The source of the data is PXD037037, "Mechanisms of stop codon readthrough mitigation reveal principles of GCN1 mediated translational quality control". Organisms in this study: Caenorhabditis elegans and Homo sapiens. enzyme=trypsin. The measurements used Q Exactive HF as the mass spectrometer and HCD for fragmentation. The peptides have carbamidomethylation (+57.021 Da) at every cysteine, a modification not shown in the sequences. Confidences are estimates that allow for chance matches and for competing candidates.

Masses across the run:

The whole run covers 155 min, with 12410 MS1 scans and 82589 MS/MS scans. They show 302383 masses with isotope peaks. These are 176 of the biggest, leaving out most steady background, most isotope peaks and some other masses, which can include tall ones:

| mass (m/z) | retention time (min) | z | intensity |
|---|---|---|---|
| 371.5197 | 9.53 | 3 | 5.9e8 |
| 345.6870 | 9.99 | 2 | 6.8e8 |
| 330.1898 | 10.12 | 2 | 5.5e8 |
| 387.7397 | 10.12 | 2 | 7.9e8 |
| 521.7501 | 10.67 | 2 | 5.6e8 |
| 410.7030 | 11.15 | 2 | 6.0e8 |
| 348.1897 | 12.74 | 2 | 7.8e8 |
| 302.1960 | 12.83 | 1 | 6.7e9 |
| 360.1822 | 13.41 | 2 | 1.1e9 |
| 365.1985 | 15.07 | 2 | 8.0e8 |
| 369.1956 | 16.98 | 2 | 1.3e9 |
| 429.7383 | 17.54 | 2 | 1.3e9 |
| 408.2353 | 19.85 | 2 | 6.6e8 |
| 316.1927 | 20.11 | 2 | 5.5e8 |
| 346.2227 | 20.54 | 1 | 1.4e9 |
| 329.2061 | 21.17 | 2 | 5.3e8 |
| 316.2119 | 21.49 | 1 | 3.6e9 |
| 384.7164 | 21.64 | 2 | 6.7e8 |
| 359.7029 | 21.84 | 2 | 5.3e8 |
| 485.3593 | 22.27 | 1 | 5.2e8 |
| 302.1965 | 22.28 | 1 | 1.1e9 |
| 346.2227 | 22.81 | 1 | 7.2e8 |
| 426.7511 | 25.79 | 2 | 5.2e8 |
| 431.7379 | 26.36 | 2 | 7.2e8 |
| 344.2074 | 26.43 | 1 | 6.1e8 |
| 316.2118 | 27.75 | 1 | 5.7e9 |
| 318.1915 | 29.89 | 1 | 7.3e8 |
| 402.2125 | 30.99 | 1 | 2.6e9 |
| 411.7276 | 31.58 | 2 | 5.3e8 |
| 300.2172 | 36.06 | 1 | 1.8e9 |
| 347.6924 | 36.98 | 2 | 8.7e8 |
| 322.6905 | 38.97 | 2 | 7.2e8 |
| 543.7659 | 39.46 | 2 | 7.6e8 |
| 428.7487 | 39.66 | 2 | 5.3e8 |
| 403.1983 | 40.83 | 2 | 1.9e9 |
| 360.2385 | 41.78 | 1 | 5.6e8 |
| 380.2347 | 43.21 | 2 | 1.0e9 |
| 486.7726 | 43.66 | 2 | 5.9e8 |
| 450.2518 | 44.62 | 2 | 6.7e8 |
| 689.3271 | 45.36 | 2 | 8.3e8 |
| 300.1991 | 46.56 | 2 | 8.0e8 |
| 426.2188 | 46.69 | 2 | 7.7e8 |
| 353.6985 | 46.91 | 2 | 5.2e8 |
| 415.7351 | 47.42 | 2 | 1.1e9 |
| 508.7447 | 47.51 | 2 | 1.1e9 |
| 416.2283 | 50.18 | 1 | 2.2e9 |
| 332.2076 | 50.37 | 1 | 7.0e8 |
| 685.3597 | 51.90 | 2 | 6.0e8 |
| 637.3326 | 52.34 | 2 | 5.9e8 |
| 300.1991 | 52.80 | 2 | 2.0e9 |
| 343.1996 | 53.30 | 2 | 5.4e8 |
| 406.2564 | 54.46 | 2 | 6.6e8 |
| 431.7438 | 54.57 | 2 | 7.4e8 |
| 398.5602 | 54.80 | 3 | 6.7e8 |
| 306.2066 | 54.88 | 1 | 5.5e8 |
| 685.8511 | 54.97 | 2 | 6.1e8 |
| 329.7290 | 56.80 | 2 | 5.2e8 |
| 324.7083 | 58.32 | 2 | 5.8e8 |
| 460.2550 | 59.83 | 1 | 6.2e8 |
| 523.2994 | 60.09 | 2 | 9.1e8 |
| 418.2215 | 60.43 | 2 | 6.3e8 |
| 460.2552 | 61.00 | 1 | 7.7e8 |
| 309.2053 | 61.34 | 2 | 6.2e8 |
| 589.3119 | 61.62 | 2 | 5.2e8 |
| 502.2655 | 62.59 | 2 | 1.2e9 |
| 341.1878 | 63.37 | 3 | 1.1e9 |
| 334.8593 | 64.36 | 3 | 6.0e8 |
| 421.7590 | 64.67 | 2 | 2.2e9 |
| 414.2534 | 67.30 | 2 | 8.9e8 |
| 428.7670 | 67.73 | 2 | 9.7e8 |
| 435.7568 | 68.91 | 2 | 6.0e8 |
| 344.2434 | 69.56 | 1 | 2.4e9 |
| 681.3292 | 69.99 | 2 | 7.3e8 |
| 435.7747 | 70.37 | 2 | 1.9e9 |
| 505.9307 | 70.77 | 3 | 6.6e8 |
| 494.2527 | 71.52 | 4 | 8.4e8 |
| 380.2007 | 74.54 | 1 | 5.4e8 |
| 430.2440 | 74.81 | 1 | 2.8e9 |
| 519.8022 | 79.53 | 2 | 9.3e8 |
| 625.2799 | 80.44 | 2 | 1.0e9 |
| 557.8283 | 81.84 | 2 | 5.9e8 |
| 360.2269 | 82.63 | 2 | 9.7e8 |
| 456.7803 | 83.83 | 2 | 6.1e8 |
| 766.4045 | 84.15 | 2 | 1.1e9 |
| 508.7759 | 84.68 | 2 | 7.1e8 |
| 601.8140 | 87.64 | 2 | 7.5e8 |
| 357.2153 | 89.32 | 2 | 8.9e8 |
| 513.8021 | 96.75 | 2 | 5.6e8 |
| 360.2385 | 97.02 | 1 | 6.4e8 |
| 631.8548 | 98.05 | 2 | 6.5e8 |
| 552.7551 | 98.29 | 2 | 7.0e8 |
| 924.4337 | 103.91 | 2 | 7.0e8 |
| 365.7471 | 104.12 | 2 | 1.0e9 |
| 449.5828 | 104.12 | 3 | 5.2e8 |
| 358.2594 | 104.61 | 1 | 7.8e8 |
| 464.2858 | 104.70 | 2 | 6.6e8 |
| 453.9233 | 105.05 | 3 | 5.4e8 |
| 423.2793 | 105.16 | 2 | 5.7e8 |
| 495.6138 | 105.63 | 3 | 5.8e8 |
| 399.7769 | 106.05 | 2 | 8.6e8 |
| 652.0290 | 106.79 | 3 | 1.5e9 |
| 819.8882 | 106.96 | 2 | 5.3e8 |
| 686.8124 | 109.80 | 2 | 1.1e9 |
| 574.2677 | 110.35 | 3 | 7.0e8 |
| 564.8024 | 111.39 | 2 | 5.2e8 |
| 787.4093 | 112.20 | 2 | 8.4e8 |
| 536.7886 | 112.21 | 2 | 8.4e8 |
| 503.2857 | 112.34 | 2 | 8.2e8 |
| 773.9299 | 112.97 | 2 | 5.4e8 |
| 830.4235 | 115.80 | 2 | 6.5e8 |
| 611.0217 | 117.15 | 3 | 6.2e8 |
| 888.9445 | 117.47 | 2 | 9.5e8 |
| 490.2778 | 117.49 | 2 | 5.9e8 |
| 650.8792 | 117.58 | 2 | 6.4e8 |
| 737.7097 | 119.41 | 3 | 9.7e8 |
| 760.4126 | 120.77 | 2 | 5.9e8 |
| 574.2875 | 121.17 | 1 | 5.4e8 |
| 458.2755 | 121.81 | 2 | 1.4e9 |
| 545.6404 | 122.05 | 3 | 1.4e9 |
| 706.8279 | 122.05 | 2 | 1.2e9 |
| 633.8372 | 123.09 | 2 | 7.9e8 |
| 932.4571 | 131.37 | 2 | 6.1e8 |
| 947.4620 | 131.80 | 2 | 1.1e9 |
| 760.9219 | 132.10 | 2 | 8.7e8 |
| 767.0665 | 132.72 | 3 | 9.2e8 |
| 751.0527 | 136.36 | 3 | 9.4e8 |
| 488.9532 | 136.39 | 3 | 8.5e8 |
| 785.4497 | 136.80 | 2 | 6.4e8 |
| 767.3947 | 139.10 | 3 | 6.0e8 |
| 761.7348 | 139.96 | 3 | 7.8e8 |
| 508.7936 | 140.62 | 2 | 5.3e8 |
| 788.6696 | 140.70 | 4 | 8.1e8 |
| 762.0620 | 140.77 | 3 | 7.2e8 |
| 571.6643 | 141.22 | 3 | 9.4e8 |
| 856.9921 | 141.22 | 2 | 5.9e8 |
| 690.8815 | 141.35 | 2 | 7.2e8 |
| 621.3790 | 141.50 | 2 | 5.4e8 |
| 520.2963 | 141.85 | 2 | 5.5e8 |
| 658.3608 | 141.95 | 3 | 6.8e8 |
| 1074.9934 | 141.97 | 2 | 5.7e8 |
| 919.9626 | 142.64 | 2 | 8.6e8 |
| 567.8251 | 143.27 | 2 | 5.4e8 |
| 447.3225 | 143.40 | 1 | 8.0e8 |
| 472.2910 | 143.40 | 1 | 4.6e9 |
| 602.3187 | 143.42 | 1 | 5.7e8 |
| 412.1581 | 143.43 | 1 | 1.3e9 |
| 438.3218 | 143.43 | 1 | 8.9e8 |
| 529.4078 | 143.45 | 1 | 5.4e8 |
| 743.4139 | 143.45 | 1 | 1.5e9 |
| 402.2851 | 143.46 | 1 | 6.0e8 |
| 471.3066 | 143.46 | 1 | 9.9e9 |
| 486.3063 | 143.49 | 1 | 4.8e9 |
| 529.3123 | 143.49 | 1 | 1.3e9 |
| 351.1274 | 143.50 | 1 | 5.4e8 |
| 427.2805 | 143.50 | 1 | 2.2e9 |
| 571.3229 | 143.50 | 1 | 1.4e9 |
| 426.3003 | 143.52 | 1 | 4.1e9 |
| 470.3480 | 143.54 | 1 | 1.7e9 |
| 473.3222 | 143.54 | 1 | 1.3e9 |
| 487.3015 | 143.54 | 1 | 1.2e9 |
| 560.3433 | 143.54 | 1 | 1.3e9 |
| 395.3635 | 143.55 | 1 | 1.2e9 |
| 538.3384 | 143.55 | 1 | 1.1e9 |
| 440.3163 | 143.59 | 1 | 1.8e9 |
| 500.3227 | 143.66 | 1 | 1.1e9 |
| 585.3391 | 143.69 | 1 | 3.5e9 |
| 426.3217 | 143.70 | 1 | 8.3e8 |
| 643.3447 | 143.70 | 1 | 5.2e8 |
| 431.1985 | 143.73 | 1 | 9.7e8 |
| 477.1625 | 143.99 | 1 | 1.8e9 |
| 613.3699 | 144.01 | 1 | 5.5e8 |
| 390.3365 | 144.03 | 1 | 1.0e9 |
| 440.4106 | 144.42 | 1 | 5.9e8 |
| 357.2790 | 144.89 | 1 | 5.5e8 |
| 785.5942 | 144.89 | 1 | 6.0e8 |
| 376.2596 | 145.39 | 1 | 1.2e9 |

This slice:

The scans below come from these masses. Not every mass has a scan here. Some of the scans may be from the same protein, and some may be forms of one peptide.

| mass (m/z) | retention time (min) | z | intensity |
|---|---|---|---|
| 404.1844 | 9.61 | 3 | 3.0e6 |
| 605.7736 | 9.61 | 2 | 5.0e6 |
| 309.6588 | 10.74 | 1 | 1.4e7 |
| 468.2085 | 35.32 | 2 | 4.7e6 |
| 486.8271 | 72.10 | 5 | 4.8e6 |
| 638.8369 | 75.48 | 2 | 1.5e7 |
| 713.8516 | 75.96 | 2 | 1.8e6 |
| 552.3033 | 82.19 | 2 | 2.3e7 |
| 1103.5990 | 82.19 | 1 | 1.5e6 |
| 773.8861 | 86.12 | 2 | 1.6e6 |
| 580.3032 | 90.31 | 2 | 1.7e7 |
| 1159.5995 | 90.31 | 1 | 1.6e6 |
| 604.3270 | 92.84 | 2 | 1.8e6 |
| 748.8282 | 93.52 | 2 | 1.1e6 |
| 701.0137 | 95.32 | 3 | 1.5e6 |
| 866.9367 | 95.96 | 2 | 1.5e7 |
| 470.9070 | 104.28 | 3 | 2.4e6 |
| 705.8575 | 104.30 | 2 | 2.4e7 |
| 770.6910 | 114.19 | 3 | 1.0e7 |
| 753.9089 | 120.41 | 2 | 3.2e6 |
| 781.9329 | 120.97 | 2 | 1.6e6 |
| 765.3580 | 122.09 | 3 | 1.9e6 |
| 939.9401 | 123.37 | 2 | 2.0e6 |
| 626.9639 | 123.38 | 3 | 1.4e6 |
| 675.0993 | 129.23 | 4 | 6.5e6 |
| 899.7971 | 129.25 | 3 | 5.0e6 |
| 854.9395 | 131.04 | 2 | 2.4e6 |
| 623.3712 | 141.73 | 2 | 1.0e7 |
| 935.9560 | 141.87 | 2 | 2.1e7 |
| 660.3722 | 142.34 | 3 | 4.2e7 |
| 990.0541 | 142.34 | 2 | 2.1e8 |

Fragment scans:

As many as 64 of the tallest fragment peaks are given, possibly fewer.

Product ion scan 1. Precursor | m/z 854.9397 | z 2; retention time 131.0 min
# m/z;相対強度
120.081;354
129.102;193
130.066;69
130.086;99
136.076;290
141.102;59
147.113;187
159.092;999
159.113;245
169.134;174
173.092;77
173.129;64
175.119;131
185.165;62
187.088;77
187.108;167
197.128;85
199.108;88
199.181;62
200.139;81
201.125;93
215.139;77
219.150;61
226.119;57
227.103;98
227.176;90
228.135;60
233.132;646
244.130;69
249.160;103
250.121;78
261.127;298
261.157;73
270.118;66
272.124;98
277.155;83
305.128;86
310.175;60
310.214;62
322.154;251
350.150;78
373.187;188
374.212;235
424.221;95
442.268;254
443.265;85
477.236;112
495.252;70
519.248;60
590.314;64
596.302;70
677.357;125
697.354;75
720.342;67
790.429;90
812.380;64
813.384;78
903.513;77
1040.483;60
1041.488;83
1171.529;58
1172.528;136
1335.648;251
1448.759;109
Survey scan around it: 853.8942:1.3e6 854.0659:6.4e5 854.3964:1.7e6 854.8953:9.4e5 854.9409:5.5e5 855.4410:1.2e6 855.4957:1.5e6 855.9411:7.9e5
Matches:
* M[Oxidation]IISESEILSLDTNK - very strong, 99%
Protein: Peroxisome assembly protein 12 (prx-12, Q19189)
What each peak is:
y1-H2O 129.102
y1-NH3 130.086
y1 147.113
b2-CH4SO 197.128
a2 233.132
y2-NH3 244.130
b2 261.127
y2 261.157
b3-CH4SO 310.214
b3 374.212
y4 477.236
y5 590.314
y6 677.357
y7 790.429
y8 903.513
y12 1335.648
y13 1448.759

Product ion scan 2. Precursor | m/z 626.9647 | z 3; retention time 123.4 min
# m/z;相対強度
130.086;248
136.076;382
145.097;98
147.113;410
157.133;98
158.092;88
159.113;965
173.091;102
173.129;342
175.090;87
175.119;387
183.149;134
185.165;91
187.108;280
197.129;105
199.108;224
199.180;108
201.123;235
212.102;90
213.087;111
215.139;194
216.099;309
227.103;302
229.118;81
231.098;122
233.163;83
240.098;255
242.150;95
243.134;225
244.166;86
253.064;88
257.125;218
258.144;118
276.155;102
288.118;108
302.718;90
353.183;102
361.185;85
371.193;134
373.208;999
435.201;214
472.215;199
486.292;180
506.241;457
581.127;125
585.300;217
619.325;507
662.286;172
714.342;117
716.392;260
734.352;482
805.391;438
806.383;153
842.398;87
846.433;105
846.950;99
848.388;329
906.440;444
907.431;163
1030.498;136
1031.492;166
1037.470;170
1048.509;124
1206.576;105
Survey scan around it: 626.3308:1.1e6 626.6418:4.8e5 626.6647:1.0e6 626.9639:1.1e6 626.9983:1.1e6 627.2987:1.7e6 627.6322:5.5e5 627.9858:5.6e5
Matches:
* SQQQLEQMTADLAMER - very strong, 99%
Protein: Non-muscle myosin heavy chain II (nmy-2, Q22869)
What each peak is:
y1-NH3 158.092
y1 175.119
b2 216.099
int. TAD 288.118
int. QLE-H2O 353.183
int. QLE 371.193
y3 435.201
b4 472.215
y4 506.241
b5 585.300
y5 619.325
b6 714.342
y6 734.352
y7 805.391
b7 842.398
y8 906.440
y9 1037.470

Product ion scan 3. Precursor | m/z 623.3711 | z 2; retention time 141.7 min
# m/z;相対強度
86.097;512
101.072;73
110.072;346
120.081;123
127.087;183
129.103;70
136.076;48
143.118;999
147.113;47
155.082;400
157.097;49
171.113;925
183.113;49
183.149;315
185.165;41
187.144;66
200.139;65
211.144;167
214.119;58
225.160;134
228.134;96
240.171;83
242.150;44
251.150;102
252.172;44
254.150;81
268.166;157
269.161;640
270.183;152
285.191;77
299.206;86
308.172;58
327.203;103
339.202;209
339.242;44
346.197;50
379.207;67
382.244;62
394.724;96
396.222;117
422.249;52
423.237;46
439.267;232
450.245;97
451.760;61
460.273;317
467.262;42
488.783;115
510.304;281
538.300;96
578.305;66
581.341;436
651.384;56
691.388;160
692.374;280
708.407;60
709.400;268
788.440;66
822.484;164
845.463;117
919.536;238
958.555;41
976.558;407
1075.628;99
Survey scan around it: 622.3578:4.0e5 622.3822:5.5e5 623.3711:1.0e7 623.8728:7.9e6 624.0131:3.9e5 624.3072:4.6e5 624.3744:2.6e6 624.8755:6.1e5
Matches:
* GIVGPLQAAGLHL - very strong, 99%
Protein: DUF1525 domain-containing protein (d1054.10, Q18943)
What each peak is:
L/I immonium 86.097
Q immonium 101.072
H immonium 110.072
int. GP-CO 127.087
int. VG-CO 129.103
a2 143.118
int. GP 155.082
int. VG 157.097
b2 171.113
int. PL-CO 183.149
int. PL 211.144
int. LQ 242.150
y2-H2O 251.150
b3-H2O 252.172
int. VGP 254.150
int. GPL 268.166
y2 269.161
b3 270.183
a4 299.206
int. GLH 308.172
b4 327.203
int. PLQ 339.202
int. AGLH 379.207
y3 382.244
int. GPLQ 396.222
y4 439.267
y9-NH3²⁺ 451.760
y9²⁺ 460.273
y10²⁺ 488.783
y5 510.304
int. PLQAAG 538.300
y6 581.341
y7-NH3 692.374
y7 709.400
y8 822.484
y9 919.536
y10 976.558
y11 1075.628

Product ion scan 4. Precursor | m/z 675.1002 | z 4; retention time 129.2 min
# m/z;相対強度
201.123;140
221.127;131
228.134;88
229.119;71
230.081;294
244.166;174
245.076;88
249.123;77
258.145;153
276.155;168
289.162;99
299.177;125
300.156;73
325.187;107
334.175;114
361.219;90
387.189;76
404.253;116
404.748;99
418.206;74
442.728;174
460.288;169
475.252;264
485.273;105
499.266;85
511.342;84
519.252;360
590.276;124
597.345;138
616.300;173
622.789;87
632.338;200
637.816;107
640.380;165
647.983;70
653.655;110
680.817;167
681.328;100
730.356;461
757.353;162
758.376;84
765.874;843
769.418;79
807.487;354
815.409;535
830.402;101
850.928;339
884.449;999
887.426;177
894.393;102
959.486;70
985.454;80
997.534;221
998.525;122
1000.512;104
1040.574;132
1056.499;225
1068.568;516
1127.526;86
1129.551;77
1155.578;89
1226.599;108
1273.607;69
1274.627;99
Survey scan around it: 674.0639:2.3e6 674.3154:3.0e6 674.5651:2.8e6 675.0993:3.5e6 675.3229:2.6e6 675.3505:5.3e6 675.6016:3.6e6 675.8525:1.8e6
Matches:
* IRQLEEDLAVAVEARDDALDAQEK - very strong, 99%
Protein: Non-muscle myosin heavy chain II (nmy-2, Q22869)
What each peak is:
int. DL-CO 201.123
int. DL 229.119
int. ED 245.076
y2-H2O 258.145
y2 276.155
int. DLA 300.156
y3-NH3 387.189
b7²⁺ 442.728
y4 475.252
b8²⁺ 499.266
y5 590.276
y11²⁺ 616.300
b5 640.380
y12²⁺ 680.817
y13²⁺ 730.356
y14²⁺ 765.874
b6 769.418
y15²⁺ 815.409
y16²⁺ 850.928
b7 884.449
b8 997.534
a9 1040.574
b9 1068.568

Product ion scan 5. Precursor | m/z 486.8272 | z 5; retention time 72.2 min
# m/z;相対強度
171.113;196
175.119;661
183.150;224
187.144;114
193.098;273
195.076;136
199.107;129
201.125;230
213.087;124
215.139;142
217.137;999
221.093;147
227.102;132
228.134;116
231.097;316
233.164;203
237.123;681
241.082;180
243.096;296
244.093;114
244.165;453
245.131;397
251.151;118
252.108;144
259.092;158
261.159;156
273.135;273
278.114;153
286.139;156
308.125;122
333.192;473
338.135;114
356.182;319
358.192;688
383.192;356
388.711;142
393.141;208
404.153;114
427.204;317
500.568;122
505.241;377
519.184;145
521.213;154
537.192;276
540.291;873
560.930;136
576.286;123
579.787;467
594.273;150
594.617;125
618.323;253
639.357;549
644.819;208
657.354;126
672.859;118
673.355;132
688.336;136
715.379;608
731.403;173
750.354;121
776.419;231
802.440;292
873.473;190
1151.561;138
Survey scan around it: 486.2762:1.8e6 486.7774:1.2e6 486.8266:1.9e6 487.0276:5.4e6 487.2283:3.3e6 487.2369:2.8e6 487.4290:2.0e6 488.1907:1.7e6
Matches:
* SGYGGDITYNNHNNFHVLHDR - very strong, 99%
Protein: DUF1525 domain-containing protein (d1054.10, Q18943)
What each peak is:
y1 175.119
int. GYG 278.114
int. GDI 286.139
b3 308.125
y6²⁺ 388.711
int. YGGD 393.141
b5-H2O 404.153
y3 427.204
b6-H2O 519.184
b6 537.192
y4 540.291
y9²⁺ 576.286
y14³⁺ 594.273
y5 639.357
y10²⁺ 644.819
y12-NH3²⁺ 750.354
y6 776.419
y9 1151.561

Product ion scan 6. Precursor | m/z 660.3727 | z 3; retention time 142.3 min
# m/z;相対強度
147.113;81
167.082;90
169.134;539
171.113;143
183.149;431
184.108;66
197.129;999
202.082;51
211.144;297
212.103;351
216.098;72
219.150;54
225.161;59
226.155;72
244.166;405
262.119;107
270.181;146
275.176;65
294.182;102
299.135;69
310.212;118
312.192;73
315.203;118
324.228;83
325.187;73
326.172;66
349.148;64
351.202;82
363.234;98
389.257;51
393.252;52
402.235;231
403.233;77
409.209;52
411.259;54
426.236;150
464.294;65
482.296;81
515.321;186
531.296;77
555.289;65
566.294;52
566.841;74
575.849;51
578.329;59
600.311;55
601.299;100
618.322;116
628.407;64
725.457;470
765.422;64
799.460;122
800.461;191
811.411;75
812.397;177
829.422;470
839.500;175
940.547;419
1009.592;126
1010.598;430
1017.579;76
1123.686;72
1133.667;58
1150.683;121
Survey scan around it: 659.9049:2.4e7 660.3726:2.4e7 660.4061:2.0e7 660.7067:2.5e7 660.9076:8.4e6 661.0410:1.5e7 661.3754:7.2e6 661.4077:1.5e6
Matches:
* LGVFNSPNPLTNPLLSAPK - very strong, 99%
Protein: DUF1525 domain-containing protein (d1054.10, Q18943)
What each peak is:
y1 147.113
b2 171.113
int. PL-CO 183.149
int. PN-CO 184.108
int. NS 202.082
int. PL 211.144
int. PN 212.103
int. TN 216.098
y2-H2O 226.155
y2 244.166
int. FN 262.119
b3 270.181
int. PLT-H2O 294.182
int. NSP 299.135
int. PLT 312.192
y3 315.203
int. PLL 324.228
int. NPL 325.187
int. FNS 349.148
y7²⁺ 363.234
y4 402.235
int. PLLS 411.259
int. NPLT 426.236
int. PLLSA 482.296
y5 515.321
b5 531.296
y11-H2O²⁺ 566.841
y11²⁺ 575.849
b6-H2O 600.311
b6-NH3 601.299
b6 618.322
y6 628.407
y7 725.457
b8-H2O 811.411
b8-NH3 812.397
b8 829.422
y8 839.500
y9 940.547
y11-NH3 1133.667
y11 1150.683

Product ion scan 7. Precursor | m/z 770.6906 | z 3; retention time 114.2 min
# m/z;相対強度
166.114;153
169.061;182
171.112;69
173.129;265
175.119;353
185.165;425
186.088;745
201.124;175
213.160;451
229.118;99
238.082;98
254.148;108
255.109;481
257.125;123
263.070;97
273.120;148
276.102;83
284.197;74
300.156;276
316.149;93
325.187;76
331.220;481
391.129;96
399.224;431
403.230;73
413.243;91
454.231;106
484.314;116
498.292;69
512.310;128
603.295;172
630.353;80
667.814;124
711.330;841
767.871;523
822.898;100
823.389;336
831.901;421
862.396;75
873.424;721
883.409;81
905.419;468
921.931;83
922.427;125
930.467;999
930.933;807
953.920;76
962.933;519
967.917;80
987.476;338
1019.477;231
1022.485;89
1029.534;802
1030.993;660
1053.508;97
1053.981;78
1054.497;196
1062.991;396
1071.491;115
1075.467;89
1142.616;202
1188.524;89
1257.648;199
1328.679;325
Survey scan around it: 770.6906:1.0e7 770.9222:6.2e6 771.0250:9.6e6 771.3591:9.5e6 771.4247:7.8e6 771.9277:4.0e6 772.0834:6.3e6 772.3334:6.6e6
Matches:
* NASLDM[Oxidation]QLSELTEASEEDRR - very strong, 99%
Protein: Non-muscle myosin heavy chain II (nmy-2, Q22869)
What each peak is:
y2²⁺ 166.114
b2-NH3 169.061
int. SL-CO 173.129
y1 175.119
b2 186.088
int. SL 201.124
int. LD 229.118
b3-H2O 255.109
int. DM[Oxidation] 263.070
b3 273.120
int. M[Oxidation]Q 276.102
int. SLD 316.149
y2 331.220
int. DM[Oxidation]Q 391.129
y10²⁺ 603.295
y11²⁺ 667.814
y12²⁺ 711.330
y13²⁺ 767.871
y14-H2O²⁺ 822.898
y14-NH3²⁺ 823.389
y14²⁺ 831.901
y7 862.396
y15-CH4SO²⁺ 873.424
y15²⁺ 905.419
y16-CH4SO²⁺ 930.933
y16-H2O²⁺ 953.920
y16²⁺ 962.933
y17-CH4SO²⁺ 987.476
y17²⁺ 1019.477
y18-CH4SO²⁺ 1030.993
y18-H2O²⁺ 1053.981
y18²⁺ 1062.991
y9-NH3 1075.467
Likely co-fragmented peptide: VLADIVGNENIVER (2+), giving b2 213.160, b3 284.197, b4 399.224, y3 403.230, b5 512.310, y8 930.467, y9 1029.534, y10 1142.616, y11 1257.648, y12 1328.679

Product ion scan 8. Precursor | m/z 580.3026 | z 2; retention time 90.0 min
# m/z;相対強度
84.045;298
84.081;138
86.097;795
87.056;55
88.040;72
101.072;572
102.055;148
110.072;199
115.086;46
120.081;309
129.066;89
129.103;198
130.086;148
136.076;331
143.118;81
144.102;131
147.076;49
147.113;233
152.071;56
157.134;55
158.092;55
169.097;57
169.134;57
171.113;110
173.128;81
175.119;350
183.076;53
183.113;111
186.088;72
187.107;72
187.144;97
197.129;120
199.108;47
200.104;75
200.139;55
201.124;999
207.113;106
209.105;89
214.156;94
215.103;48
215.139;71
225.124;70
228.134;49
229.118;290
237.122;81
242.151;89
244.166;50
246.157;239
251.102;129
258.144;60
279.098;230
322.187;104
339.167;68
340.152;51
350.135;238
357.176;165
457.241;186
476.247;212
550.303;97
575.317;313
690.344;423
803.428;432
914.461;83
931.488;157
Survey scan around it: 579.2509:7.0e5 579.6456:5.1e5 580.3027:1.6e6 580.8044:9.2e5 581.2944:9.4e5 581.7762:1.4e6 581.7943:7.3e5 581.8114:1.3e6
Matches:
* DLQLDVTEAR - very strong, 99%
Protein: Non-muscle myosin heavy chain II (nmy-2, Q22869)
What each peak is:
E-H2O immonium 84.045
L/I immonium 86.097
a1 88.040
Q immonium 101.072
E immonium 102.055
y1-NH3 158.092
y1 175.119
int. DV-CO 187.107
a2 201.124
int. LQ-CO 214.156
int. DV 215.103
b2 229.118
int. LQ 242.151
y2 246.157
b3-H2O 339.167
b3-NH3 340.152
b3 357.176
y8-H2O²⁺ 457.241
y4 476.247
y5 575.317
y6 690.344
y7 803.428
y8 931.488

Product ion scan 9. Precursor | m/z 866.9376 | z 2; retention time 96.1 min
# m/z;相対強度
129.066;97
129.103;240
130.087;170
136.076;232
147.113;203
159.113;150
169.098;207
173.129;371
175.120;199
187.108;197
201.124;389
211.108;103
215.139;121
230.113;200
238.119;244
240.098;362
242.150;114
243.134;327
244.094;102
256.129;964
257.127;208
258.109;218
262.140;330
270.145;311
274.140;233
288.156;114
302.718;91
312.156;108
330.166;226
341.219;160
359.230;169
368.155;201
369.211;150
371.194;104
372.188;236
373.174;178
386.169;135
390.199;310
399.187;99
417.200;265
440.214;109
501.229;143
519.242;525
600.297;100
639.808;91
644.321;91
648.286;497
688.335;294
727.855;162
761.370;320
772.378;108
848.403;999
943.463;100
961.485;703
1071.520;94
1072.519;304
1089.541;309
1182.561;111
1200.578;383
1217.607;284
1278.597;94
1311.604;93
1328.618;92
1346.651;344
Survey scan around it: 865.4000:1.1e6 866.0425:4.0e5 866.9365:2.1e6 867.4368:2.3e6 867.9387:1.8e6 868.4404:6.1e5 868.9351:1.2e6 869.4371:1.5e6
Matches:
* VSSLEQQLSLEEQDK - very strong, 99%
Protein: Non-muscle myosin heavy chain II (nmy-2, Q22869)
What each peak is:
y1-H2O 129.103
y1-NH3 130.087
y1 147.113
a2 159.113
b2-H2O 169.098
int. SL-CO 173.129
b2 187.108
int. SL 201.124
int. LE-CO 215.139
int. EQ-CO 230.113
int. EQ-H2O 240.098
int. QL 242.150
int. LE 243.134
int. QD 244.094
b3-H2O 256.129
int. QQ 257.127
int. EQ 258.109
y2 262.140
int. SSL-H2O 270.145
b3 274.140
int. SSL 288.156
int. SLE-H2O 312.156
int. SLE 330.166
int. EQQ-H2O 368.155
b4-H2O 369.211
int. LEQ 371.194
y3-H2O 372.188
y3-NH3 373.174
int. EQQ 386.169
y3 390.199
int. SSLE 417.200
y4-H2O 501.229
y4 519.242
y10-H2O²⁺ 600.297
b6 644.321
y5 648.286
y6 761.370
b7 772.378
y7 848.403
y8 961.485
y9-NH3 1072.519
y9 1089.541
y10-NH3 1200.578
y10 1217.607
y11 1346.651

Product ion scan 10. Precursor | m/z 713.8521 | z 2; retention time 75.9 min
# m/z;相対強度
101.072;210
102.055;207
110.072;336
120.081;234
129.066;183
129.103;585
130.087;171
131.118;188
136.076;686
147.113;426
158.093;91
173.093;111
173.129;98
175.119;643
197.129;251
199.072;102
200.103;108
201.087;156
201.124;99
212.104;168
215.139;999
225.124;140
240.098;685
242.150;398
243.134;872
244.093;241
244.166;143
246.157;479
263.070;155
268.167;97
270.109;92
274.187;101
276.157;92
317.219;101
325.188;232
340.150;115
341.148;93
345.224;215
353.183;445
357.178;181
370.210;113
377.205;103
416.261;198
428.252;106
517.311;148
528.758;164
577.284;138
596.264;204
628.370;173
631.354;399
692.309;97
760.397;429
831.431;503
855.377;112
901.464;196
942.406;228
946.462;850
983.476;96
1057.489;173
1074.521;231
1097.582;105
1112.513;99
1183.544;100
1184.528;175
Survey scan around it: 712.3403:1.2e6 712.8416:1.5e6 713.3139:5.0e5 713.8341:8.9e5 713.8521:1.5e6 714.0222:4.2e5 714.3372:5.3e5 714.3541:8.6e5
Matches:
* [Gln->pyro-Glu]-QQLQDAENTAVAR - very strong, 99%
Protein: Non-muscle myosin heavy chain II (nmy-2, Q22869)
What each peak is:
Q immonium 101.072
E immonium 102.055
y1-NH3 158.093
y1 175.119
a2 212.104
b2 240.098
int. AVA 242.150
y2 246.157
a3 325.188
y3 345.224
b3 353.183
int. LQD 357.178
int. QLQ 370.210
y4 416.261
y5 517.311
y10-H2O²⁺ 528.758
b5 596.264
y6 631.354
y7 760.397
y8 831.431
y9 946.462
y10-NH3 1057.489
y10 1074.521
Likely co-fragmented peptide: LELESYDAETEK (2+), giving y1 147.113, b2 243.134, y2 276.157, y3 377.205, y5 577.284, y6 692.309, y7 855.377, y8 942.406, y10 1184.528

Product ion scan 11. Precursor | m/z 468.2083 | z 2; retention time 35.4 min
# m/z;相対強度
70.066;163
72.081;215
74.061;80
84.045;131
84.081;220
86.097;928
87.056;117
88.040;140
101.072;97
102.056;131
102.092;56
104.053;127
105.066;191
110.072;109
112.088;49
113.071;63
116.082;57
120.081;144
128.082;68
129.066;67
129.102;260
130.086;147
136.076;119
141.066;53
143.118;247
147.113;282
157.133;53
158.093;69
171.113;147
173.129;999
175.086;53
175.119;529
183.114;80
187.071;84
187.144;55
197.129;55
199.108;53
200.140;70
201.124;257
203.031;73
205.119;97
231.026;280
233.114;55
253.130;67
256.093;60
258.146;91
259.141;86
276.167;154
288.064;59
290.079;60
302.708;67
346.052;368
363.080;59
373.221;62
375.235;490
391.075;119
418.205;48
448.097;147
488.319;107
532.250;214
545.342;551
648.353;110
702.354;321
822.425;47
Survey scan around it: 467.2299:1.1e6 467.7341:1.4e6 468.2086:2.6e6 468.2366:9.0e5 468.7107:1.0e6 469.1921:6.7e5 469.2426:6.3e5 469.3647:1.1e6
Matches: not identified

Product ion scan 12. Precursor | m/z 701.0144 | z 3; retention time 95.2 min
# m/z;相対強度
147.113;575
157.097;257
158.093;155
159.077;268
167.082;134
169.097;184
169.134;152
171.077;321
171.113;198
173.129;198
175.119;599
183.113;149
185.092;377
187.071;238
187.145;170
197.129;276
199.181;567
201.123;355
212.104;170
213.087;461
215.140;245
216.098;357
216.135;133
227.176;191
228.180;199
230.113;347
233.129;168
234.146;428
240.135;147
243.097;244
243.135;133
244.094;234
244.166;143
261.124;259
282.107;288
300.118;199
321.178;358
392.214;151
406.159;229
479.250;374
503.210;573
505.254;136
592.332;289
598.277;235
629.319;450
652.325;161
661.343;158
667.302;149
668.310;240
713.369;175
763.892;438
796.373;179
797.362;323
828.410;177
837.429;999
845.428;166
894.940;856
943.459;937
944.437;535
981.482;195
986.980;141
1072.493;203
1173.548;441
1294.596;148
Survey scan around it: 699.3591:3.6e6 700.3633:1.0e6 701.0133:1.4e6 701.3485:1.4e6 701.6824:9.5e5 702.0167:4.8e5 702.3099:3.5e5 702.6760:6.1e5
Matches:
* GASPDFTQTRDYAVLSASSK - very strong, 99%
Protein: DUF1525 domain-containing protein (d1054.10, Q18943)
What each peak is:
y1 147.113
b3 216.098
y2-H2O 216.135
y2 234.146
int. SPD-H2O 282.107
int. SPD 300.118
y3 321.178
y4 392.214
y5 479.250
y6 592.332
y17³⁺ 629.319
y13²⁺ 713.369
y14²⁺ 763.892
y15-H2O²⁺ 828.410
y15²⁺ 837.429
y16²⁺ 894.940
y17²⁺ 943.459
y18²⁺ 986.980

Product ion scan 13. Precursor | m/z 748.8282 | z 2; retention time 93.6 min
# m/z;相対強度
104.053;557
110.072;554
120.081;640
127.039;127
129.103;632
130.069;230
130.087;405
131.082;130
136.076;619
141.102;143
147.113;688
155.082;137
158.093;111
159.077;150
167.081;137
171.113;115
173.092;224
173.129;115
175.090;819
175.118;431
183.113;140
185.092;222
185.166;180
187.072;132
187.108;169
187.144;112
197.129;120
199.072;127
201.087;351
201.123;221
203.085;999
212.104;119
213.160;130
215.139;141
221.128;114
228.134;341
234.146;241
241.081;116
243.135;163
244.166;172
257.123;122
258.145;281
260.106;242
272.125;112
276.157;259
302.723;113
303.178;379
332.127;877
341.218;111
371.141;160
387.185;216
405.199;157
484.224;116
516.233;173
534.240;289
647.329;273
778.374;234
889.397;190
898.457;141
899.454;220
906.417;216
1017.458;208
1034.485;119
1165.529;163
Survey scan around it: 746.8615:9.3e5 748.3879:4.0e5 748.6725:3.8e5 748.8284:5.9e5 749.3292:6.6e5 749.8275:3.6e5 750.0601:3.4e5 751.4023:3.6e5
Matches:
* MAEMQQMLEEEK - very strong, 99%
Protein: Non-muscle myosin heavy chain II (nmy-2, Q22869)
What each peak is:
M immonium 104.053
y1-H2O 129.103
y1-NH3 130.087
y1 147.113
int. AE-CO 173.092
a2 175.090
int. AE 201.087
b2 203.085
int. LE-CO 215.139
int. LE 243.135
int. QQ 257.123
y2-H2O 258.145
int. MQ 260.106
y2 276.157
b3 332.127
y3-H2O 387.185
y3 405.199
y4-H2O 516.233
y4 534.240
y5 647.329
y6 778.374
y7-NH3 889.397
y7 906.417
y8-NH3 1017.458
y8 1034.485
y9 1165.529

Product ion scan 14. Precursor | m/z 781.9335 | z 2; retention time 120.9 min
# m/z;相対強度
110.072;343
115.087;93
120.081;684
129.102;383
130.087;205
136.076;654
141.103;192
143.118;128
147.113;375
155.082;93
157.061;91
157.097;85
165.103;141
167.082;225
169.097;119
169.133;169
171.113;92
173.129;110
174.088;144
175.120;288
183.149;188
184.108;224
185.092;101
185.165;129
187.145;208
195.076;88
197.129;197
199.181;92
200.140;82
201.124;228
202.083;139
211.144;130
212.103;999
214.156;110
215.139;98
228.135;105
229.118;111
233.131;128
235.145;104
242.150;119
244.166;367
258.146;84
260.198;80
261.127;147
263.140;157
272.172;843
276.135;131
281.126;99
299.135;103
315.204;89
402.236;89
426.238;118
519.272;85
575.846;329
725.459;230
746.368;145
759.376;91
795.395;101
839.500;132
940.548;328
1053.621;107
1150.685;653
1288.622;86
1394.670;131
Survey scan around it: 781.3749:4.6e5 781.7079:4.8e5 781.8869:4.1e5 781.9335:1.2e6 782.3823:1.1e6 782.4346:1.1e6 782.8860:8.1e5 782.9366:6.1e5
Against scan 6, this peptide measures about 416.24 Da lighter. The peaks in common include that scan's y2, y3, y4, y7, y8, y9, y11 and y11²⁺. Shifted by that mass: that scan's b6 to 202.083 (b2 here).
Matches:
* NSPNPLTNPLLSAPK - very strong, 99%
Protein: DUF1525 domain-containing protein (d1054.10, Q18943)
What each peak is:
y1-H2O 129.102
y1-NH3 130.087
y1 147.113
a2 174.088
b2 202.083
y2 244.166
b3-H2O 281.126
b3 299.135
y3 315.204
y4 402.236
int. NPLT 426.238
y11²⁺ 575.846
y7 725.459
y8 839.500
y9 940.548
y11 1150.685

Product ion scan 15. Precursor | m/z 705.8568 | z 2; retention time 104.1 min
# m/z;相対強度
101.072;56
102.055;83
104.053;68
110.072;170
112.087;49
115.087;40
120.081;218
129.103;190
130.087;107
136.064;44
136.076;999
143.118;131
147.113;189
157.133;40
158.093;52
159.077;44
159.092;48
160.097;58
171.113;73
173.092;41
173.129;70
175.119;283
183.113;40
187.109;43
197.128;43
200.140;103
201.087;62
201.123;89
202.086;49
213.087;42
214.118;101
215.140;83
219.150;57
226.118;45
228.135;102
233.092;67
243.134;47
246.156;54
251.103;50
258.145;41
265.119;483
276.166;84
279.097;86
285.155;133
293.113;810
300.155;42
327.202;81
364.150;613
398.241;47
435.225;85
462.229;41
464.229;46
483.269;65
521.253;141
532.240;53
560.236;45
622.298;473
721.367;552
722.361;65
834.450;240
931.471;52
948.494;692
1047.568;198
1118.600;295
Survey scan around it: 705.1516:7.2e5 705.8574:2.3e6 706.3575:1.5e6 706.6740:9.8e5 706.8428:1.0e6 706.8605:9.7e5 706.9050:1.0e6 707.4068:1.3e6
Matches:
* YEAVNLVTGSMAR - very strong, 99%
Protein: DUF1525 domain-containing protein (d1054.10, Q18943)
What each peak is:
E immonium 102.055
M immonium 104.053
R-NH3 immonium 112.087
Y immonium 136.076
int. AV-CO 143.118
y1-NH3 158.093
int. TG 159.077
int. AV 171.113
int. EA-CO 173.092
int. VT-CO 173.129
y1 175.119
int. VT-H2O 183.113
int. NL-CO 200.140
int. EA 201.087
int. VT 201.123
int. VN 214.118
int. NL 228.135
y2 246.156
int. VTG 258.145
a2 265.119
int. AVN 285.155
b2 293.113
int. EAV 300.155
int. VNL 327.202
b3 364.150
int. AVNL 398.241
y4 464.229
y5 521.253
b5-NH3 560.236
y6 622.298
y7 721.367
y8 834.450
y9-NH3 931.471
y9 948.494
y10 1047.568
y11 1118.600

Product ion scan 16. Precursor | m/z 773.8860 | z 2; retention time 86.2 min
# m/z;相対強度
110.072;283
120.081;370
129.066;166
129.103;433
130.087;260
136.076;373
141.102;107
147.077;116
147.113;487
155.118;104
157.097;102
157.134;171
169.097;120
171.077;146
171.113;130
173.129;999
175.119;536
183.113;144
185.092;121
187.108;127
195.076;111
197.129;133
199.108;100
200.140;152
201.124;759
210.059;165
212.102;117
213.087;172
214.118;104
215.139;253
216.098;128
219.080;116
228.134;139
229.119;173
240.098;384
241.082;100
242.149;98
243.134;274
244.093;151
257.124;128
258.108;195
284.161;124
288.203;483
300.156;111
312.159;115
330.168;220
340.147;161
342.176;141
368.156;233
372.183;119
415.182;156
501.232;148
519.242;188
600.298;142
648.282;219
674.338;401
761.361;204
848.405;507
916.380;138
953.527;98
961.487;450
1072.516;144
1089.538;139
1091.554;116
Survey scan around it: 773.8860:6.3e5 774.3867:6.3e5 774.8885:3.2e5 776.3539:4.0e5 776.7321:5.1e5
Against scan 9, the neutral mass is about 186.10 Da lighter. The peaks in common include scan 9's y1, y4, y5, y6, y7, y8 and y9.
Matches:
* SLEQQLSLEEQDK - very strong, 99%
Protein: Non-muscle myosin heavy chain II (nmy-2, Q22869)
What each peak is:
y1-H2O 129.103
y1-NH3 130.087
y1 147.113
a2 173.129
b2-H2O 183.113
b2 201.124
b3-H2O 312.159
b3 330.168
y3-H2O 372.183
y4-H2O 501.232
y4 519.242
y10-H2O²⁺ 600.298
y5 648.282
y6 761.361
y7 848.405
y8 961.487
y9-NH3 1072.516
y9 1089.538

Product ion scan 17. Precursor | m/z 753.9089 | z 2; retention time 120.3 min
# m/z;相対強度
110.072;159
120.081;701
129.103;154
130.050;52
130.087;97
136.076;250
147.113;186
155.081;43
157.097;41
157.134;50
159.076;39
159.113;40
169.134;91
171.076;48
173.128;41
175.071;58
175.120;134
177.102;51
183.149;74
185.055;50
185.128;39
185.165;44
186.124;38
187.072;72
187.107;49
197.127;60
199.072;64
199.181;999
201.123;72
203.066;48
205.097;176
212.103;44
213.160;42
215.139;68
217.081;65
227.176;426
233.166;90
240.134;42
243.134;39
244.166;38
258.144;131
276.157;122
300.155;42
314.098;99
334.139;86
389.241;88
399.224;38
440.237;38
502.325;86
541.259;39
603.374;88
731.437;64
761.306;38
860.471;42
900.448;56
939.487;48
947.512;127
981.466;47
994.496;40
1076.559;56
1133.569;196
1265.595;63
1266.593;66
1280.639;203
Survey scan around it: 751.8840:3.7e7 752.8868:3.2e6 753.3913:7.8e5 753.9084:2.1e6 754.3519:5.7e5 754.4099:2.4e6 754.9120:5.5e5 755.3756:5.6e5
Matches:
* LIFGESEQTLIEK - very strong, 99%
Protein: Uncharacterized protein (C33D9.13, C6KRJ1)
What each peak is:
F immonium 120.081
y1-H2O 129.103
y1-NH3 130.087
y1 147.113
int. GE-CO 159.076
int. FG-CO 177.102
int. GE 187.072
int. TL-H2O 197.127
int. ES-H2O 199.072
a2 199.181
int. FG 205.097
int. TL 215.139
int. ES 217.081
b2 227.176
int. IE 243.134
y2-H2O 258.144
y2 276.157
int. FGE 334.139
y3 389.241
y4 502.325
y5 603.374
y6 731.437
y7 860.471
y8 947.512
y9 1076.559
y10 1133.569
y11 1280.639

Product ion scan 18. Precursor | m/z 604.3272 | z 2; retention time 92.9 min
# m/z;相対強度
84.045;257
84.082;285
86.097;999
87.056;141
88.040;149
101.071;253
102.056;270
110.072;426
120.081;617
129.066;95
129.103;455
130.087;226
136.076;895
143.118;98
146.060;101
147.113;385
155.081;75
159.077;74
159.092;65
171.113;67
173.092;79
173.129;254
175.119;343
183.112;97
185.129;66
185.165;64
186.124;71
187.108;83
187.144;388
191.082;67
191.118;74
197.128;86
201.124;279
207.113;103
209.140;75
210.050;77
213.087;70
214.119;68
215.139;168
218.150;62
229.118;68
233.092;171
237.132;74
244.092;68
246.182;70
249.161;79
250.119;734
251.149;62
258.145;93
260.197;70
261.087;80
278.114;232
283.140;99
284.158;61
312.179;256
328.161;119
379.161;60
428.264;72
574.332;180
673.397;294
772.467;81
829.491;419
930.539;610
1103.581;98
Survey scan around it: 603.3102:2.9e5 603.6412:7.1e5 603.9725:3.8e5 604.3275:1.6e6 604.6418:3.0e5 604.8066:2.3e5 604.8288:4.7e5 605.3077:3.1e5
Matches:
* NYTGVVNALTR - very strong, 99%
Protein: Mitochondrial 2-oxoglutarate/malate carrier protein (misc-1, P90992)
What each peak is:
L/I immonium 86.097
a1 87.056
Y immonium 136.076
int. TG 159.077
y1 175.119
int. AL 185.129
int. VN-CO 186.124
int. LT-CO 187.144
int. LT-H2O 197.128
int. VN 214.119
int. LT 215.139
a2 250.119
int. TGV 258.145
b2-NH3 261.087
b2 278.114
b3 379.161
y5 574.332
y6 673.397
y7 772.467
y8 829.491
y9 930.539

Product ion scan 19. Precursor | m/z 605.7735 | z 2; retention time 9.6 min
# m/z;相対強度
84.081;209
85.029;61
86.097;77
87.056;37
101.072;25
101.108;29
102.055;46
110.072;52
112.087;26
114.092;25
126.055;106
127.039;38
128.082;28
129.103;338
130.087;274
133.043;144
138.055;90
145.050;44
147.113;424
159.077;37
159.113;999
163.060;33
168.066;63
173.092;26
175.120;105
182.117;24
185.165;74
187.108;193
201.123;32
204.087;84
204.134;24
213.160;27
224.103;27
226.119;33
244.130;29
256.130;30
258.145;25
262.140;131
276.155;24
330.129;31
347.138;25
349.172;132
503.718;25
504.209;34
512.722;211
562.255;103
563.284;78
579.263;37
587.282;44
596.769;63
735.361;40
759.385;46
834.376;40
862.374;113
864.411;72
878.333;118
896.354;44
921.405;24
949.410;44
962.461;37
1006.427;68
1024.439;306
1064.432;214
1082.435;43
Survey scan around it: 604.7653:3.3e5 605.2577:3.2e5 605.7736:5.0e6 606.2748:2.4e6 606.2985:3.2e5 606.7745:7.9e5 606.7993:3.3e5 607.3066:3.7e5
Matches:
* SVCERTESDK - very strong, 99%
Protein: Non-muscle myosin heavy chain II (nmy-2, Q22869)
What each peak is:
K-NH3 immonium 84.081
K immonium 101.108
E immonium 102.055
R-NH3 immonium 112.087
y1-H2O 129.103
y1-NH3 130.087
C(cam) immonium 133.043
y1 147.113
a2 159.113
b2 187.108
y2-H2O 244.130
y2 262.140
b3 347.138
y3 349.172
y8-H2O²⁺ 503.718
y8-NH3²⁺ 504.209
y8²⁺ 512.722
y9²⁺ 562.255
y5 579.263
p-H2O²⁺ 596.769
y6 735.361
a7 834.376
b7 862.374
y7 864.411
a8 921.405
b8 949.410
y8-H2O 1006.427
y8 1024.439
b9 1064.432

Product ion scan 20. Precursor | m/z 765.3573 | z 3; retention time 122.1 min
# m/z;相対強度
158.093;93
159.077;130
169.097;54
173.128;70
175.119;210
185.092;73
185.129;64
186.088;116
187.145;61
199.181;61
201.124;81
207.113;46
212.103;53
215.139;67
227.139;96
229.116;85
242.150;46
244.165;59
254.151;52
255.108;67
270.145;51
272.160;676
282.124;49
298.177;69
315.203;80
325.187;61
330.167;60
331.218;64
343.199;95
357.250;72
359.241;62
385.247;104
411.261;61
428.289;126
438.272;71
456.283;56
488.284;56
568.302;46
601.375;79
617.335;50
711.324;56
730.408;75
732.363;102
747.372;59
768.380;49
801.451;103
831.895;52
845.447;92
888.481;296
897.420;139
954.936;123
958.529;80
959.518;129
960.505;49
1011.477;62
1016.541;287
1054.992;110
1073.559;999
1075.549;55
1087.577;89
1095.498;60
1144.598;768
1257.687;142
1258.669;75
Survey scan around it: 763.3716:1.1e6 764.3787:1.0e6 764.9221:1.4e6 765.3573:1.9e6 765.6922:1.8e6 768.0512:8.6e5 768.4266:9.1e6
Relative to scan 7, the neutral mass is about 16.00 Da lighter. Shared peaks include scan 7's b2, y1, y2, y12²⁺ and y14²⁺. Moved by the same mass, divided by the ion's charge: that scan's y15²⁺ to 897.420, y16²⁺ to 954.936, y17²⁺ to 1011.477, y18²⁺ to 1054.992.
Matches:
* NASLDMQLSELTEASEEDRR - strong, 90%
Protein: Non-muscle myosin heavy chain II (nmy-2, Q22869)
What each peak is:
a2 158.093
y1 175.119
b2 186.088
b3-H2O 255.108
y2 331.218
y12²⁺ 711.324
y14²⁺ 831.895
y15²⁺ 897.420
y16²⁺ 954.936
y17²⁺ 1011.477
y18²⁺ 1054.992
Likely co-fragmented peptide: TGLLAGGASAEIELAR (2+), giving b2 159.077, b3 272.160, y3 359.241, b4 385.247, b5 456.283, y4 488.284, y6 730.408, y7 801.451, y8 888.481, y9 959.518, y10 1016.541, y11 1073.559, y12 1144.598, y13 1257.687

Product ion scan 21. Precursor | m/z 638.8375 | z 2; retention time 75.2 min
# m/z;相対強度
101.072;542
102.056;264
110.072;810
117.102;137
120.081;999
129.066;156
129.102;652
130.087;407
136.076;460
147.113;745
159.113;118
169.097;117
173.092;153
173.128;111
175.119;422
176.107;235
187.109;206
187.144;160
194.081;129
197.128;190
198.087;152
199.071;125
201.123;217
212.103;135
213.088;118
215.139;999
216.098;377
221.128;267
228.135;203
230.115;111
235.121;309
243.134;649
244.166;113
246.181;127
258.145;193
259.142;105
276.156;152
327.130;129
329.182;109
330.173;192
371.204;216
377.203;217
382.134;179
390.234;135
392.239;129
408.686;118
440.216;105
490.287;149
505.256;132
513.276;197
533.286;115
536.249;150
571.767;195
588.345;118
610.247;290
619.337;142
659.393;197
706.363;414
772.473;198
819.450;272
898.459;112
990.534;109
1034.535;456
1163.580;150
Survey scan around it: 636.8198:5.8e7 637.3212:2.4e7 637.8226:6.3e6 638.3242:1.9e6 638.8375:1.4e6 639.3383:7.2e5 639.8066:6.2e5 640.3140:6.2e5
Matches:
* IESQISELTEK - very strong, 99%
Protein: Non-muscle myosin heavy chain II (nmy-2, Q22869)
What each peak is:
Q immonium 101.072
E immonium 102.056
y1-H2O 129.102
y1-NH3 130.087
y1 147.113
a2 215.139
b2 243.134
y2-H2O 258.145
y2 276.156
int. SQI 329.182
y3 377.203
b4-H2O 440.216
y4 490.287
y6 706.363
y7 819.450
y9 1034.535
y10 1163.580

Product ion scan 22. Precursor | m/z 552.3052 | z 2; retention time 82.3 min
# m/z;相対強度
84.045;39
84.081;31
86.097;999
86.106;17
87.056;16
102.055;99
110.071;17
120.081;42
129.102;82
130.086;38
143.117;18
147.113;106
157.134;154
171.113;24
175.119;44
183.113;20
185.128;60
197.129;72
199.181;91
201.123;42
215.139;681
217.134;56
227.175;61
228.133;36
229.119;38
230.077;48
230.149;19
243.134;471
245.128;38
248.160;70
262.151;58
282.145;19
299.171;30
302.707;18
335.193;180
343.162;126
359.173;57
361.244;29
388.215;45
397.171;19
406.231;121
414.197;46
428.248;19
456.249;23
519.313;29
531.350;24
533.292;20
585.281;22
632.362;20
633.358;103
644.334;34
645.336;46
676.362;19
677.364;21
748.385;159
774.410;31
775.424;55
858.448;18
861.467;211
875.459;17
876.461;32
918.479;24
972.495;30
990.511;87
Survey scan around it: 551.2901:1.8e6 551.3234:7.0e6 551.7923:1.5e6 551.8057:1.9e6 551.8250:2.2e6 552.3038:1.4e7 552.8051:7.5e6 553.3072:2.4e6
Matches:
* LEIDNLASTK - very strong, 99%
Protein: Non-muscle myosin heavy chain II (nmy-2, Q22869)
What each peak is:
E-H2O immonium 84.045
K-NH3 immonium 84.081
L/I immonium 86.097
N immonium 87.056
E immonium 102.055
y1-H2O 129.102
y1-NH3 130.086
y1 147.113
int. LA-CO 157.134
int. LA 185.128
int. ID-CO 201.123
a2 215.139
int. NL 228.133
int. ID 229.119
int. DN 230.077
y2-H2O 230.149
b2 243.134
y2 248.160
int. NLA 299.171
y3 335.193
int. IDN 343.162
y4-H2O 388.215
y4 406.231
int. DNLA 414.197
int. IDNL 456.249
y5 519.313
y6 633.358
y7 748.385
y8 861.467
y9-H2O 972.495
y9 990.511

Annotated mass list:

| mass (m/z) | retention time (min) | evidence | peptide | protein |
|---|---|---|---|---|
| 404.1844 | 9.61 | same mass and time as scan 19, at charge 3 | SVCERTESDK | nmy-2 |
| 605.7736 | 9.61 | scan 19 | SVCERTESDK | nmy-2 |
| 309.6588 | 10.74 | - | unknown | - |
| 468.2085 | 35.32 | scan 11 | unknown | - |
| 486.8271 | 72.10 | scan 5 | SGYGGDITYNNHNNFHVLHDR | DUF1525 domain-containing protein (Q18943) |
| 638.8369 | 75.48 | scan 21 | IESQISELTEK | nmy-2 |
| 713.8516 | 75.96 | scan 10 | [Gln->pyro-Glu]-QQLQDAENTAVAR | nmy-2 |
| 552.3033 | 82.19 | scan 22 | LEIDNLASTK | nmy-2 |
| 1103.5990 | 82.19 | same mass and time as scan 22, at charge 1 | LEIDNLASTK | nmy-2 |
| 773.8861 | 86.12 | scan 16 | SLEQQLSLEEQDK | nmy-2 |
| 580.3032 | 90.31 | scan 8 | DLQLDVTEAR | nmy-2 |
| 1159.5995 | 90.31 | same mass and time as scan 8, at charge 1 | DLQLDVTEAR | nmy-2 |
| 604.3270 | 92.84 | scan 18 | NYTGVVNALTR | misc-1 |
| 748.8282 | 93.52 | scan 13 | MAEMQQMLEEEK | nmy-2 |
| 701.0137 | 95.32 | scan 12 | GASPDFTQTRDYAVLSASSK | DUF1525 domain-containing protein (Q18943) |
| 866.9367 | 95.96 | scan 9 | VSSLEQQLSLEEQDK | nmy-2 |
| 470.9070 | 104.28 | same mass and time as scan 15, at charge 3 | YEAVNLVTGSMAR | DUF1525 domain-containing protein (Q18943) |
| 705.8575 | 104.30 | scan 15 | YEAVNLVTGSMAR | DUF1525 domain-containing protein (Q18943) |
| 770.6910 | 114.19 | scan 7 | NASLDM[Oxidation]QLSELTEASEEDRR | nmy-2 |
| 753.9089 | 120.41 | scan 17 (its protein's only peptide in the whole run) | LIFGESEQTLIEK | C33D9.13 (rests on one peptide) |
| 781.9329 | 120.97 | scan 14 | NSPNPLTNPLLSAPK | DUF1525 domain-containing protein (Q18943) |
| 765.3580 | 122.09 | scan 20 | NASLDMQLSELTEASEEDRR | nmy-2 |
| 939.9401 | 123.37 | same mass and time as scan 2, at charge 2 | SQQQLEQMTADLAMER | nmy-2 |
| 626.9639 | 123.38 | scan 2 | SQQQLEQMTADLAMER | nmy-2 |
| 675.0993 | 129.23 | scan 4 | IRQLEEDLAVAVEARDDALDAQEK | nmy-2 |
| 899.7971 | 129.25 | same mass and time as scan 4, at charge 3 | IRQLEEDLAVAVEARDDALDAQEK | nmy-2 |
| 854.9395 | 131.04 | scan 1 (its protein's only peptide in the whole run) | M[Oxidation]IISESEILSLDTNK | prx-12 (rests on one peptide) |
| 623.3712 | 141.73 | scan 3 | GIVGPLQAAGLHL | DUF1525 domain-containing protein (Q18943) |
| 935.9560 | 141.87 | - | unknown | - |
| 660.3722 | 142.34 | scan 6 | LGVFNSPNPLTNPLLSAPK | DUF1525 domain-containing protein (Q18943) |
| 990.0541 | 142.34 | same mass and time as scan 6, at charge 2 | LGVFNSPNPLTNPLLSAPK | DUF1525 domain-containing protein (Q18943) |

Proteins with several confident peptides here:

- Scans 2, 4, 7, 8, 9, 10, 13, 16, 19, 20, 21 and 22: 11 peptides of Non-muscle myosin heavy chain II (nmy-2, Q22869). These scans cover residues 1320-1339, 1348-1371, 1519-1528, 1630-1640, 1664-1673, 1769-1794, 1806-1818, 1830-1844 and 1858-1869 of its 2003 residues.
- Scans 3, 5, 6, 12, 14 and 15: 6 peptides of DUF1525 domain-containing protein (d1054.10, Q18943). These scans cover residues 18-38, 61-79, 109-128, 142-154 and 176-188 of its 188 residues.